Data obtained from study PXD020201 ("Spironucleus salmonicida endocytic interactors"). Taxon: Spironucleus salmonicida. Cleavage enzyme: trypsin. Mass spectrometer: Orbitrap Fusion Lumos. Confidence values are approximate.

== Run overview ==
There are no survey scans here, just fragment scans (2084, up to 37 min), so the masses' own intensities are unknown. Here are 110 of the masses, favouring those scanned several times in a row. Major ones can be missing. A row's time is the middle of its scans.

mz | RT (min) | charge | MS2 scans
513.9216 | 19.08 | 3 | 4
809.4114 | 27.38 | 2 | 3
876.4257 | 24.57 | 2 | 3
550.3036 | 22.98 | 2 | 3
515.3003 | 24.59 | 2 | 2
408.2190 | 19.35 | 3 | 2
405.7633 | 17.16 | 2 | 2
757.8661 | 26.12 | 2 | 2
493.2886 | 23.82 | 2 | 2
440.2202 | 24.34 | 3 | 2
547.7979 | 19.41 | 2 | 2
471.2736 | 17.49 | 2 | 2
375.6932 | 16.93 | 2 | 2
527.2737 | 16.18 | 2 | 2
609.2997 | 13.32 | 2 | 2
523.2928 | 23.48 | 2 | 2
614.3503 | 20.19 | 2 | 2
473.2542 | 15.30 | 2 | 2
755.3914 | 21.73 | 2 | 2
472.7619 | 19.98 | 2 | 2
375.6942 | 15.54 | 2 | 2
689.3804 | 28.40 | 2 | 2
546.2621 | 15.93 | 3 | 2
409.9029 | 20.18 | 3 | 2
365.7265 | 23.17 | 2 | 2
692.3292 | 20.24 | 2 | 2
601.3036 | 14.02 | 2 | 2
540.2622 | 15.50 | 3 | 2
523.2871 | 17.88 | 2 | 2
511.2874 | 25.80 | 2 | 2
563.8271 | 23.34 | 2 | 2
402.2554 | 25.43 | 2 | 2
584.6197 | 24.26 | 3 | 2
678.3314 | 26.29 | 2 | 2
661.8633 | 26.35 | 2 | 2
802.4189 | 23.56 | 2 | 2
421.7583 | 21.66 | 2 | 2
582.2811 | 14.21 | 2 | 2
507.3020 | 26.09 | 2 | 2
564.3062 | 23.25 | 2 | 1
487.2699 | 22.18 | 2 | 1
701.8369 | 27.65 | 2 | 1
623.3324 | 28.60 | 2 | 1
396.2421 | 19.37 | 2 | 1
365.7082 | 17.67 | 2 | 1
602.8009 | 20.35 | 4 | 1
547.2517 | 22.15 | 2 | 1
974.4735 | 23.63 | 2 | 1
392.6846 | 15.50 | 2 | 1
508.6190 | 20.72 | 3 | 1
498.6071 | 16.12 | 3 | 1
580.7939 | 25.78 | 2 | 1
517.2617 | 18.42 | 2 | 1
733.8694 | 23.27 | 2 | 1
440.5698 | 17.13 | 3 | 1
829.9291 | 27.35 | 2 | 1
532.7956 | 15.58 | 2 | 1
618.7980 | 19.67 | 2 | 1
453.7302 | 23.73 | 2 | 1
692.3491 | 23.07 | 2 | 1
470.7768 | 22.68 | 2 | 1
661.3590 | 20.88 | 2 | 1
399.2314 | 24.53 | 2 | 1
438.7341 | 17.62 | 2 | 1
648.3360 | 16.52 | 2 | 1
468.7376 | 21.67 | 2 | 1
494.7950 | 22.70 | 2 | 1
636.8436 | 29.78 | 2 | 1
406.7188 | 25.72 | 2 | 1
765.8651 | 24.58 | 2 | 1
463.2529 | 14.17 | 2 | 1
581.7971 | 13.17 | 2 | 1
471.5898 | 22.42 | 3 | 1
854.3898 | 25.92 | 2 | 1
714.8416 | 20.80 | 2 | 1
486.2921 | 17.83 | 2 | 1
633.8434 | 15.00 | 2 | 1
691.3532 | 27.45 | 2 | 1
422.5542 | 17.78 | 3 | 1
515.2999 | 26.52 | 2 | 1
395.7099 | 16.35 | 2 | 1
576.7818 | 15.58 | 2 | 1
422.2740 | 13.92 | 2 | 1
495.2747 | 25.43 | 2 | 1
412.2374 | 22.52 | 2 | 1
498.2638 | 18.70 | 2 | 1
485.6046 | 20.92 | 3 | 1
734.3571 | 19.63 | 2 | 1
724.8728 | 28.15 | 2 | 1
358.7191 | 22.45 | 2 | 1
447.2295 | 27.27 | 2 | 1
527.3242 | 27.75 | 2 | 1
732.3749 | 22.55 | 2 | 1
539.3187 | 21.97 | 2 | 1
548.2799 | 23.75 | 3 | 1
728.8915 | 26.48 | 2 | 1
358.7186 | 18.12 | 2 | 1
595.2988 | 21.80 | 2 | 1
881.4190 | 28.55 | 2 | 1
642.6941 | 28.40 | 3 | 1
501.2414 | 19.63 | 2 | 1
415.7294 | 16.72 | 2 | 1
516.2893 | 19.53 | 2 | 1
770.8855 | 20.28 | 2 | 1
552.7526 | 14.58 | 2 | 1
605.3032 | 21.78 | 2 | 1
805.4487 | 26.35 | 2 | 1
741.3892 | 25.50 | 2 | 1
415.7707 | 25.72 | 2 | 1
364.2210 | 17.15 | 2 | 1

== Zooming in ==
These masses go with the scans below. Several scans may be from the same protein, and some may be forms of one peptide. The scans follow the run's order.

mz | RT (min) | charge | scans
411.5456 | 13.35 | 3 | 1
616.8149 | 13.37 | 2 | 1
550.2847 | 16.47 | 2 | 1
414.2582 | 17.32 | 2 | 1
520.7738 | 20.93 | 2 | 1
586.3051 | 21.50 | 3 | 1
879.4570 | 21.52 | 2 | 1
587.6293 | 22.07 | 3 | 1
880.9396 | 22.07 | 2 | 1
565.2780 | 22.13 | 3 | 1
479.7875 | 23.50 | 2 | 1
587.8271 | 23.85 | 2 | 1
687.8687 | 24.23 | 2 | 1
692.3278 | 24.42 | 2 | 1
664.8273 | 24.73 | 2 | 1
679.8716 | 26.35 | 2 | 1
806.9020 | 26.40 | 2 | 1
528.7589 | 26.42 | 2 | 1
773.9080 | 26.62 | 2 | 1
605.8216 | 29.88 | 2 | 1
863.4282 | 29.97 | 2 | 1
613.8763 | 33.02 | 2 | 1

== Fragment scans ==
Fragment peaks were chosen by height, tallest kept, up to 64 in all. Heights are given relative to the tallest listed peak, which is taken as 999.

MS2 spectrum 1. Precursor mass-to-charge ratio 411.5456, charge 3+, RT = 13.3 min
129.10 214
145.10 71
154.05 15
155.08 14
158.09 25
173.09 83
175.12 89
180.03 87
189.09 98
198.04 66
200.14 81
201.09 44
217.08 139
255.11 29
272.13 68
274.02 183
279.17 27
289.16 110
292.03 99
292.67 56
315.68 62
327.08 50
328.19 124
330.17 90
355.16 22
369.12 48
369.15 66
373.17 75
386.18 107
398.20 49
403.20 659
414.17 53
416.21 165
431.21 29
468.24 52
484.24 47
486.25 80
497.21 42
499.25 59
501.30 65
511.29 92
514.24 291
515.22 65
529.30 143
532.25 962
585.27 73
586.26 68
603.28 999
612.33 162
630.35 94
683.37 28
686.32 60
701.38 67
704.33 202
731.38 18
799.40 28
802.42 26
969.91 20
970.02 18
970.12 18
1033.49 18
Peak labels: 145.10 = internal TA-CO, 155.08 = internal TA-H2O, 158.09 = y1-NH3, 173.09 = internal TA, 175.12 = y1, 189.09 = internal SE-CO, 200.14 = b2, 201.09 = internal AE, 217.08 = internal SE, 272.13 = y2-NH3, 289.16 = y2, 315.68 = b6^2+, 330.17 = internal SEL, 386.18 = y3-NH3, 398.20 = b4-H2O, 403.20 = y3, 416.21 = b4, 431.21 = internal SELT, 501.30 = a5, 511.29 = b5-H2O, 514.24 = y4-H2O, 515.22 = y4-NH3, 529.30 = b5, 532.25 = y4, 585.27 = y5-H2O, 586.26 = y5-NH3, 603.28 = y5, 612.33 = b6-H2O, 630.35 = b6, 683.37 = b7-H2O, 686.32 = y6-H2O, 701.38 = b7, 704.33 = y6, 799.40 = y7-H2O, 1033.49 = y9
ID: AKSELTAENNR (high)
Protein: Intraflagellar transport protein 57 (SS50377_18650, V6LDQ8)

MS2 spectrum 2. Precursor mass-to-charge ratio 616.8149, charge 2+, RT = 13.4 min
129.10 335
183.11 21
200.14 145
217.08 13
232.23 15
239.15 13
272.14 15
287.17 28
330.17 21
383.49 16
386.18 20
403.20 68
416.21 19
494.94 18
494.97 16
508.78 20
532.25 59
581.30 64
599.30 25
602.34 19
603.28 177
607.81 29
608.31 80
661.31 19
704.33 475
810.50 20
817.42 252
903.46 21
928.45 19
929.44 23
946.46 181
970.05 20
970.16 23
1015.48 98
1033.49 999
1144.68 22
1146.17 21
The same neutral mass as scan 1, in a different charge state and at about the same time. Recurring here: that scan's b2, b4, y3, y4, y5, y6 and y9.
Peak labels: 183.11 = b2-NH3, 200.14 = b2, 217.08 = internal SE, 272.14 = y2-NH3, 287.17 = b3, 330.17 = internal SEL, 386.18 = y3-NH3, 403.20 = y3, 416.21 = b4, 532.25 = y4, 581.30 = y10^2+, 603.28 = y5, 607.81 = parent-H2O^2+, 704.33 = y6, 817.42 = y7, 928.45 = y8-H2O, 946.46 = y8, 1015.48 = y9-H2O, 1033.49 = y9
ID: AKSELTAENNR (high)
Protein: Intraflagellar transport protein 57 (SS50377_18650, V6LDQ8)

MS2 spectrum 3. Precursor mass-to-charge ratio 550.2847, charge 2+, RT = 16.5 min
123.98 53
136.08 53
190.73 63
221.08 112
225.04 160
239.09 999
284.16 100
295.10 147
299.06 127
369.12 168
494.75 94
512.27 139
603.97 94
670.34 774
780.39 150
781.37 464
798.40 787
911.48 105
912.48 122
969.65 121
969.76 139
Peak labels: 136.08 = Y immonium, 284.16 = b3-H2O, 512.27 = y4, 670.34 = y6, 780.39 = y7-H2O, 781.37 = y7-NH3, 798.40 = y7, 911.48 = y8, 912.48 = y8 iso1
ID: STIQSAYTTK (fairly high)
Protein: Protein phosphatase 2C (SS50377_11528, V6LUS7)

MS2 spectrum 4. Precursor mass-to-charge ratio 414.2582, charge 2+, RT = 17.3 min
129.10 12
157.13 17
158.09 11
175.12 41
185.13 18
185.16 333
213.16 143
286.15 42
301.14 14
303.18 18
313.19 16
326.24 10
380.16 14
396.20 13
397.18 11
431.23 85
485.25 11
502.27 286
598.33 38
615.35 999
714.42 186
Peak labels: 157.13 = internal LA-CO, 158.09 = y1-NH3, 175.12 = y1, 185.13 = internal LA, 185.16 = a2, 213.16 = b2, 286.15 = y2-NH3, 303.18 = y2, 313.19 = internal LAQ, 326.24 = b3, 431.23 = y3, 485.25 = y4-NH3, 502.27 = y4, 598.33 = y5-NH3, 615.35 = y5, 714.42 = y6
ID: IVLAQQR (high)
Protein: Intraflagellar transport protein 57 (SS50377_18650, V6LDQ8)

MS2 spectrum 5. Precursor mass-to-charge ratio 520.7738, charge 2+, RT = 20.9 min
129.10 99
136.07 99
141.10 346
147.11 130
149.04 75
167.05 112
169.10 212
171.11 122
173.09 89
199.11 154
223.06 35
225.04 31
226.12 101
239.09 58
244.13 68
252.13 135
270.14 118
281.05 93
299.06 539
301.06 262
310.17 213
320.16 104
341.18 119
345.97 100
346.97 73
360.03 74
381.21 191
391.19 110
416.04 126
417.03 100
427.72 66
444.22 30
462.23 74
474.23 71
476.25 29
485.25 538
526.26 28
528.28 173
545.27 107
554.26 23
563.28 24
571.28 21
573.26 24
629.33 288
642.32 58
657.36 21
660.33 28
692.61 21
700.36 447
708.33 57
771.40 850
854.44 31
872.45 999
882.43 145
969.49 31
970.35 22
Peak labels: 129.10 = y1-H2O, 136.07 = Y immonium, 141.10 = a2, 147.11 = y1, 169.10 = b2, 171.11 = internal PT-CO, 173.09 = internal TA, 199.11 = internal PT, 226.12 = internal TAA-H2O, 244.13 = internal TAA, 252.13 = b3-H2O, 270.14 = b3, 310.17 = y2, 320.16 = internal ATF, 341.18 = b4, 381.21 = y3, 391.19 = internal AATF, 427.72 = y8-H2O^2+, 476.25 = y9-H2O^2+, 485.25 = y9^2+, 528.28 = y4, 629.33 = y5, 642.32 = b7-H2O, 660.33 = b7, 700.36 = y6, 771.40 = y7, 854.44 = y8-H2O, 872.45 = y8
ID: APTAATFAYK (high)
Protein: Intraflagellar transport protein 57 (SS50377_18650, V6LDQ8)

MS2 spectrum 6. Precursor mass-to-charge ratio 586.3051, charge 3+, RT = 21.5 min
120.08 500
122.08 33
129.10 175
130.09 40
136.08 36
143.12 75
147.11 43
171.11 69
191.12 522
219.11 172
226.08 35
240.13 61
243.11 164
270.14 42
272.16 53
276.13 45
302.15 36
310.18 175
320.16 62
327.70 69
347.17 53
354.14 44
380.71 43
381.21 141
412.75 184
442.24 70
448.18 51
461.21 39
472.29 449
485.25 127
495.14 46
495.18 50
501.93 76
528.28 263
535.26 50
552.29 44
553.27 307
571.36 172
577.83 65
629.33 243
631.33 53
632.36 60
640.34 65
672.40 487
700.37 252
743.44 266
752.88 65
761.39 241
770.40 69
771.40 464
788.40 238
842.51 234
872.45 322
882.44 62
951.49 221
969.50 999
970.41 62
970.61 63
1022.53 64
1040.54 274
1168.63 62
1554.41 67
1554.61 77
Relative to scan 5, this peptide measures about 716.36 Da heavier. The peaks in common include that scan's y2, y3, y4, y5, y6, y7, y8 and y9^2+.
Peak labels: 120.08 = F immonium, 129.10 = y1-H2O, 130.09 = y1-NH3, 136.08 = Y immonium, 147.11 = y1, 191.12 = a2, 219.11 = b2, 243.11 = internal QN, 270.14 = internal APT, 276.13 = internal FQ, 302.15 = internal ATF-H2O, 310.18 = y2, 320.16 = internal ATF, 347.17 = b3, 381.21 = y3, 442.24 = internal NQKA, 461.21 = b4, 485.25 = y9^2+, 528.28 = y4, 629.33 = y5, 700.37 = y6, 761.39 = y14-NH3^2+, 770.40 = b7-H2O, 771.40 = y7, 788.40 = b7, 872.45 = y8, 951.49 = y9-H2O, 969.50 = y9, 1022.53 = y10-H2O, 1040.54 = y10, 1168.63 = y11
ID: AFQNQKAPTAATFAYK (high)
Protein: Intraflagellar transport protein 57 (SS50377_18650, V6LDQ8)

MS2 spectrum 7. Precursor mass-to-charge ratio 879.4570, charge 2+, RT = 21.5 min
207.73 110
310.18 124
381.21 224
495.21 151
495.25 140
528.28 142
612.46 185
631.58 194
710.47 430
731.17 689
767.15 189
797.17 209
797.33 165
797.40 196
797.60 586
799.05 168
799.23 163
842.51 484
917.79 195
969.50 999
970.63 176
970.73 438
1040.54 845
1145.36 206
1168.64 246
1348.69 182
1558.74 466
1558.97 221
Peak labels: 310.18 = y2, 381.21 = y3, 528.28 = y4, 969.50 = y9, 1040.54 = y10, 1168.64 = y11
ID: AFQNQKAPTAATFAYK via the M+1 peak (medium); AFQN[+0.9840]QKAPTAATFAYK (very low)
Protein: Intraflagellar transport protein 57 (SS50377_18650, V6LDQ8)

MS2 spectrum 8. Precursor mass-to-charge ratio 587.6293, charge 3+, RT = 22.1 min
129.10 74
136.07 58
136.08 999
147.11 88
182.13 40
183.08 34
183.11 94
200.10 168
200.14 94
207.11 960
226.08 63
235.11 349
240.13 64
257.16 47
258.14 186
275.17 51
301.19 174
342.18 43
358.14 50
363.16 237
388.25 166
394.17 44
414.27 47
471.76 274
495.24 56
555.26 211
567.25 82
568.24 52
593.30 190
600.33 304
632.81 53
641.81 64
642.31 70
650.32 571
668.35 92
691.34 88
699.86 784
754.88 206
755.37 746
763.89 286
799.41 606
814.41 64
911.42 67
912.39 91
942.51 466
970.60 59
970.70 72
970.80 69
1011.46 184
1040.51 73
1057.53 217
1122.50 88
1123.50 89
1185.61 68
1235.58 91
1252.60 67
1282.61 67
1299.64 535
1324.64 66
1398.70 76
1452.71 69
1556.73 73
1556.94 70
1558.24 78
Peak labels: 129.10 = y1-H2O, 136.08 = Y immonium, 147.11 = y1, 200.10 = internal AQ, 207.11 = a2, 235.11 = b2, 257.16 = y2-H2O, 258.14 = y2-NH3, 275.17 = y2, 342.18 = internal QVN, 358.14 = internal NQD, 363.16 = b3, 388.25 = y3, 471.76 = y7^2+, 555.26 = internal DWRP, 593.30 = y9^2+, 600.33 = y5, 641.81 = y10-NH3^2+, 642.31 = y10-NH3^2+ iso1, 650.32 = y10^2+, 691.34 = y11-NH3^2+, 699.86 = y11^2+, 754.88 = y12-H2O^2+, 755.37 = y12-NH3^2+, 763.89 = y12^2+, 799.41 = y13^2+, 942.51 = y7, 1040.51 = y8-NH3, 1057.53 = y8, 1185.61 = y9, 1282.61 = y10-NH3, 1299.64 = y10, 1398.70 = y11
ID: YAQVNQDWRPDIQK (high)
Protein: Intraflagellar transport protein 57 (SS50377_18650, V6LDQ8)

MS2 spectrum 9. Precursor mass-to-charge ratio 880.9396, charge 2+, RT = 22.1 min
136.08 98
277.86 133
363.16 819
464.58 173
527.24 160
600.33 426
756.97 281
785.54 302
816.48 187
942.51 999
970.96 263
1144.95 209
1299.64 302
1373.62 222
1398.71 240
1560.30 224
Same neutral mass as scan 8, at another charge and at about the same time. The peaks in common include that scan's b3, y5, y7, y10 and y11.
Peak labels: 136.08 = Y immonium, 363.16 = b3, 600.33 = y5, 942.51 = y7, 1299.64 = y10, 1373.62 = b11, 1398.71 = y11
ID: YAQVNQDWRPDIQK (fairly high)
Protein: Intraflagellar transport protein 57 (SS50377_18650, V6LDQ8)

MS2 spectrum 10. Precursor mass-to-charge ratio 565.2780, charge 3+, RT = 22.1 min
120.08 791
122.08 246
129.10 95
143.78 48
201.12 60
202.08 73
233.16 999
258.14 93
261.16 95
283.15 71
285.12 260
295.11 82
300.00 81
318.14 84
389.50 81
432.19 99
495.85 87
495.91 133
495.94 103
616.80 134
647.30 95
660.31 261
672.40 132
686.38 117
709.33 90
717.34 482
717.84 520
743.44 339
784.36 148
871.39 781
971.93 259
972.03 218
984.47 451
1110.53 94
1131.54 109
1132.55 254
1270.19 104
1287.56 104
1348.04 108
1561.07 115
Peak labels: 120.08 = F immonium, 129.10 = y1-H2O, 201.12 = internal IS, 202.08 = internal NS, 233.16 = a2, 258.14 = y2-H2O, 261.16 = b2, 616.80 = y10^2+, 647.30 = y5, 660.31 = y11^2+, 717.34 = y12^2+, 717.84 = y12^2+ iso1, 784.36 = y6, 871.39 = y7, 984.47 = y8, 1131.54 = y9
ID: FINSTFISHQNEEK (high)
Protein: Uncharacterized protein (SS50377_15207, V6LKM7)

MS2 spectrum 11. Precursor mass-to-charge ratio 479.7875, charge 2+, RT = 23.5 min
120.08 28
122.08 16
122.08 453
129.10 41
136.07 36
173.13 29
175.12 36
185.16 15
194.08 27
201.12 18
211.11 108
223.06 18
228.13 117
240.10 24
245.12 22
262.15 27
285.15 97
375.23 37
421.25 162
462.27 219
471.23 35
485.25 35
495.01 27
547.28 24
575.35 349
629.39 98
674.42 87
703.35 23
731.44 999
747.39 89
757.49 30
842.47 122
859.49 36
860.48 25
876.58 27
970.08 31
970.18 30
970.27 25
Peak labels: 173.13 = internal LS-CO, 175.12 = y1, 201.12 = internal LS, 211.11 = b2-NH3, 228.13 = b2, 245.12 = y2-NH3, 262.15 = y2, 285.15 = b3, 375.23 = y3, 421.25 = y8-H2O^2+, 462.27 = y4, 575.35 = y5, 674.42 = y6, 731.44 = y7, 842.47 = y8-NH3, 859.49 = y8
ID: VQGVLSLSR (high)
Protein: Protein phosphatase 2C (SS50377_11528, V6LUS7)

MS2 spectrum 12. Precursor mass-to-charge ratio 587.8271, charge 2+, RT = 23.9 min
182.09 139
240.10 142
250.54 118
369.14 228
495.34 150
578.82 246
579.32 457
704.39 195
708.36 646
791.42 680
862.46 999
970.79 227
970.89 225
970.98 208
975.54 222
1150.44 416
Peak labels: 182.09 = b2-H2O, 578.82 = parent-H2O^2+, 579.32 = parent-NH3^2+, 704.39 = y6, 791.42 = y7, 862.46 = y8, 975.54 = y9
ID: QAIASLSSEIR (fairly high)
Protein: Intraflagellar transport protein 57 (SS50377_18650, V6LDQ8)

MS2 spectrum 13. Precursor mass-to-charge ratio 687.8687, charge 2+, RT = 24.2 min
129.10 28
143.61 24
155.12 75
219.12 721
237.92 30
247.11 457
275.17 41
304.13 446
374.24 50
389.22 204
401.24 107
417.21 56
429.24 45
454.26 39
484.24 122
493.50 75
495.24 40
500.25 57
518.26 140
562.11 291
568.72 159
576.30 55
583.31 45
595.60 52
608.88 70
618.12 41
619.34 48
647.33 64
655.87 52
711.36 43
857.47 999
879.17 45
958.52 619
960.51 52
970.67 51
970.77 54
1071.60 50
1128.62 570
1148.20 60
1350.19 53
Peak labels: 129.10 = y1-H2O, 219.12 = a2, 247.11 = b2, 275.17 = y2, 304.13 = b3, 374.24 = y3, 389.22 = a4, 417.21 = b4, 429.24 = y8^2+, 454.26 = b5-CH4SO, 484.24 = internal PLASD, 500.25 = b5-H2O, 518.26 = b5, 576.30 = y5, 583.31 = internal PLASDV, 647.33 = y6, 655.87 = parent-CH4SO^2+, 857.47 = y8, 958.52 = y9, 1071.60 = y10, 1128.62 = y11
ID: M[+15.9949]VGITPLASDVQK (high)
Protein: Uncharacterized protein (SS50377_15207, V6LKM7)

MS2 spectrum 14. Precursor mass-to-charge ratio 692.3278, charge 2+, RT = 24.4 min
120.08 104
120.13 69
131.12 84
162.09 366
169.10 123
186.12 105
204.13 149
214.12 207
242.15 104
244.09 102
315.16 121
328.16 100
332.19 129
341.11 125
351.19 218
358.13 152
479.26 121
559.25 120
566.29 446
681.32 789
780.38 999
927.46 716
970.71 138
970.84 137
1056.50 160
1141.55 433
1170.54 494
Peak labels: 120.08 = F immonium, 186.12 = a2, 204.13 = y2, 214.12 = b2, 244.09 = internal NE, 315.16 = y3-NH3, 328.16 = b3, 332.19 = y3, 358.13 = internal NNE, 479.26 = y4, 566.29 = y5, 681.32 = y6, 780.38 = y7, 927.46 = y8, 1056.50 = y9, 1170.54 = y10
ID: VNNEFVDSFQGK (high)
Protein: Uncharacterized protein (SS50377_14073, V6LPB6)

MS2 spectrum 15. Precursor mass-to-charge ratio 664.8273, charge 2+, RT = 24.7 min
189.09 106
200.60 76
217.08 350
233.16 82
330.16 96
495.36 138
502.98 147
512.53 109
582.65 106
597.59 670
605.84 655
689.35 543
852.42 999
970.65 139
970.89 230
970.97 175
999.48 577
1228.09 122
Peak labels: 189.09 = a2, 217.08 = b2, 330.16 = b3, 689.35 = y6, 852.42 = y7, 999.48 = y8
ID: SELFYSQVAER (fairly high)
Protein: Uncharacterized protein (SS50377_14400, V6LMG6)

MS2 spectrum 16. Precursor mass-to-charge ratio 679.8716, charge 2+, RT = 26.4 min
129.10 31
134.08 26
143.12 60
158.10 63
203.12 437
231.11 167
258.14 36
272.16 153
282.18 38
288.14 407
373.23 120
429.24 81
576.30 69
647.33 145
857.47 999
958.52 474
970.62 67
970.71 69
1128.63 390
Against scan 13, this peptide measures about 15.99 Da lighter. Shared peaks include scan 13's y5, y6, y8, y8^2+, y9 and y11. Shifted by that mass: that scan's b2 to 231.11, b3 to 288.14.
Peak labels: 129.10 = y1-H2O, 203.12 = a2, 231.11 = b2, 258.14 = y2-NH3, 272.16 = internal GIT, 282.18 = internal PLA, 288.14 = b3, 429.24 = y8^2+, 576.30 = y5, 647.33 = y6, 857.47 = y8, 958.52 = y9, 1128.63 = y11
ID: MVGITPLASDVQK (high)
Protein: Uncharacterized protein (SS50377_15207, V6LKM7)

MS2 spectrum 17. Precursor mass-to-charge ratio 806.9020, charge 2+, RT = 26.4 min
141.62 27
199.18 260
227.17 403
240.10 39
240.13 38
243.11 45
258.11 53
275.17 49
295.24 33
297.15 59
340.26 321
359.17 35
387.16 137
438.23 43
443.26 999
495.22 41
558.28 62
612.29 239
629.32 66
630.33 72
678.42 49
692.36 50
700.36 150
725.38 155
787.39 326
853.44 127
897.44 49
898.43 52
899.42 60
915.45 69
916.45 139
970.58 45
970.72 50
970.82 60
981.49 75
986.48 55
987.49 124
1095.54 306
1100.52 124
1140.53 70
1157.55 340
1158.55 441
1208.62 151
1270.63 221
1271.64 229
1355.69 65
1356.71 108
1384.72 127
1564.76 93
Peak labels: 240.10 = b2-H2O, 258.11 = b2, 387.16 = b3-H2O, 438.23 = y4, 612.29 = y6, 725.38 = y7, 853.44 = y8, 981.49 = y9, 1095.54 = y10, 1157.55 = b10-H2O, 1158.55 = b10-H2O iso1, 1208.62 = y11, 1355.69 = y12
ID: EQFLNQQISSFSGK (high)
Protein: Intraflagellar transport protein 57 (SS50377_18650, V6LDQ8)
Further peaks fit a co-eluting peptide: LILLGNAQSAADPAQK/2 at m/z 805.45, with 227.17 = b2, 275.17 = y2, 340.26 = b3, 443.26 = y4, 558.28 = y5, 629.32 = y6, 700.36 = y7, 787.39 = y8, 915.45 = y9, 986.48 = y10, 1100.52 = y11, 1270.63 = y13

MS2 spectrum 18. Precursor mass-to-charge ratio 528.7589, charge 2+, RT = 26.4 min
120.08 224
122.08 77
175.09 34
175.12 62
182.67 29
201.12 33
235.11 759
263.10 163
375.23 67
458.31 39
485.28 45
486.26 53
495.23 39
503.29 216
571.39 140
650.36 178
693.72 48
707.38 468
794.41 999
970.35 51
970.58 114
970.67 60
Peak labels: 120.08 = F immonium, 175.12 = y1, 201.12 = internal SL, 235.11 = a2, 263.10 = b2, 375.23 = y3, 485.28 = y4-H2O, 486.26 = y4-NH3, 503.29 = y4, 650.36 = y5, 707.38 = y6, 794.41 = y7
ID: DFSGFQSLR (high)
Protein: Uncharacterized protein (SS50377_11580, V6LVH6)

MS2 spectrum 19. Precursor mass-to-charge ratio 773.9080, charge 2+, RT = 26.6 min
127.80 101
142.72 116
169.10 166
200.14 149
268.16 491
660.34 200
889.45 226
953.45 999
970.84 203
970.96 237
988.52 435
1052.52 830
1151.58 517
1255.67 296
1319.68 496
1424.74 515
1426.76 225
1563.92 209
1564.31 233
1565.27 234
Peak labels: 169.10 = internal PA, 200.14 = a2, 268.16 = internal PAV, 660.34 = y12^2+, 889.45 = y8-CH4SO, 953.45 = y8, 988.52 = y9-CH4SO, 1052.52 = y9, 1151.58 = y10, 1255.67 = y12-CH4SO, 1319.68 = y12
ID: NLPAVVTSQM[+15.9949]AIMR (low); NLPAVVTSQMAIM[+15.9949]R (low)
Protein: Intraflagellar transport protein 57 (SS50377_18650, V6LDQ8)

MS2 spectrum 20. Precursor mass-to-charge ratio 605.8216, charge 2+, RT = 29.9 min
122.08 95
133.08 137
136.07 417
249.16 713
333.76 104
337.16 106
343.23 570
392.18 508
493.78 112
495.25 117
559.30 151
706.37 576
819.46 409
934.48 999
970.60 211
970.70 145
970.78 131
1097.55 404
Peak labels: 136.07 = Y immonium, 249.16 = a2, 343.23 = y3, 392.18 = b3, 559.30 = y5, 706.37 = y6, 819.46 = y7, 934.48 = y8, 1097.55 = y9
ID: LYDLFSEPVK (high)
Protein: Uncharacterized protein (SS50377_15207, V6LKM7)

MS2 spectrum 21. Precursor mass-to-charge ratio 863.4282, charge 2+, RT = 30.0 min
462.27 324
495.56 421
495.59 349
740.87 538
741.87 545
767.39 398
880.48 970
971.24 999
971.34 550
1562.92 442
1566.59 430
Peak labels: 462.27 = y4, 740.87 = y13^2+, 767.39 = y7, 880.48 = y8
ID: SASPM[+15.9949]DQLLAFSSISR (fairly high)
Protein: Intraflagellar transport protein 57 (SS50377_18650, V6LDQ8)

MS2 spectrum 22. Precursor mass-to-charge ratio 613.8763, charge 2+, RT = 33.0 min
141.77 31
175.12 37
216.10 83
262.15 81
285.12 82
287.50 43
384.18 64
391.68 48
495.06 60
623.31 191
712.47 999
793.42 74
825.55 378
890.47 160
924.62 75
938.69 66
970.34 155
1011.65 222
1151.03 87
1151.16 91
Peak labels: 175.12 = y1, 216.10 = b2, 285.12 = b3-H2O, 384.18 = b4-H2O, 712.47 = y6, 825.55 = y7, 924.62 = y8, 1011.65 = y9
ID: TNSVIPLTLLR (high)
Protein: Myb-like DNA-binding domain-containing protein (SS50377_16140, V6LID2)

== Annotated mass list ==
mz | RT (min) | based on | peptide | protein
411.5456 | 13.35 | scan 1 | AKSELTAENNR | Intraflagellar transport protein 57 (V6LDQ8)
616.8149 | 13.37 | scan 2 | AKSELTAENNR | Intraflagellar transport protein 57 (V6LDQ8)
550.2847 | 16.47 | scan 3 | STIQSAYTTK | Protein phosphatase 2C (V6LUS7)
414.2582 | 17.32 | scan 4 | IVLAQQR | Intraflagellar transport protein 57 (V6LDQ8)
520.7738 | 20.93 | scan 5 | APTAATFAYK | Intraflagellar transport protein 57 (V6LDQ8)
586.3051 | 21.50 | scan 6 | AFQNQKAPTAATFAYK | Intraflagellar transport protein 57 (V6LDQ8)
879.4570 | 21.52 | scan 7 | AFQNQKAPTAATFAYK via the M+1 peak (uncertain) | Intraflagellar transport protein 57 (V6LDQ8)
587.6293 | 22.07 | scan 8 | YAQVNQDWRPDIQK | Intraflagellar transport protein 57 (V6LDQ8)
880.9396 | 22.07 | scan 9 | YAQVNQDWRPDIQK | Intraflagellar transport protein 57 (V6LDQ8)
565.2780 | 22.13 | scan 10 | FINSTFISHQNEEK | Uncharacterized protein (V6LKM7)
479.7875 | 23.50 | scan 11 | VQGVLSLSR | Protein phosphatase 2C (V6LUS7)
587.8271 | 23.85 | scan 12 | QAIASLSSEIR | Intraflagellar transport protein 57 (V6LDQ8)
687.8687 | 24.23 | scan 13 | M[+15.9949]VGITPLASDVQK | Uncharacterized protein (V6LKM7)
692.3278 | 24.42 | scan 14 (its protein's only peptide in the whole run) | VNNEFVDSFQGK | Uncharacterized protein (V6LPB6) (rests on one peptide)
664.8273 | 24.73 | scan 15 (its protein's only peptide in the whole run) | SELFYSQVAER | Uncharacterized protein (V6LMG6) (rests on one peptide)
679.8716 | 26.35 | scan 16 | MVGITPLASDVQK | Uncharacterized protein (V6LKM7)
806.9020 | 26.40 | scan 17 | EQFLNQQISSFSGK | Intraflagellar transport protein 57 (V6LDQ8)
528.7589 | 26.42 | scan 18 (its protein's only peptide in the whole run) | DFSGFQSLR | Uncharacterized protein (V6LVH6) (rests on one peptide)
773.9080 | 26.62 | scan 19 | NLPAVVTSQM[+15.9949]AIMR (site uncertain) | Intraflagellar transport protein 57 (V6LDQ8)
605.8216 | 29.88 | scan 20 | LYDLFSEPVK | Uncharacterized protein (V6LKM7)
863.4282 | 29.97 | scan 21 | SASPM[+15.9949]DQLLAFSSISR | Intraflagellar transport protein 57 (V6LDQ8)
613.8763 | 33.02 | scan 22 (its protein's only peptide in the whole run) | TNSVIPLTLLR | Myb-like DNA-binding domain-containing protein (V6LID2) (rests on one peptide)

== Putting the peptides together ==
- Scans 1, 2, 4, 5, 6, 7, 8, 9, 12, 17, 19 and 21: 9 peptides of Intraflagellar transport protein 57 (SS50377_18650, V6LDQ8). These scans cover residues 8-21, 30-61, 208-221, 258-271, 310-320, 332-342 and 348-354 of its 361 residues.
- Scans 3 and 11: 2 peptides of Protein phosphatase 2C (SS50377_11528, V6LUS7). These scans cover residues 49-58 and 248-256 of its 394 residues.
- Scans 10, 13, 16 and 20: 3 peptides of Uncharacterized protein (SS50377_15207, V6LKM7). These scans cover residues 240-253, 267-276 and 384-396 of its 445 residues.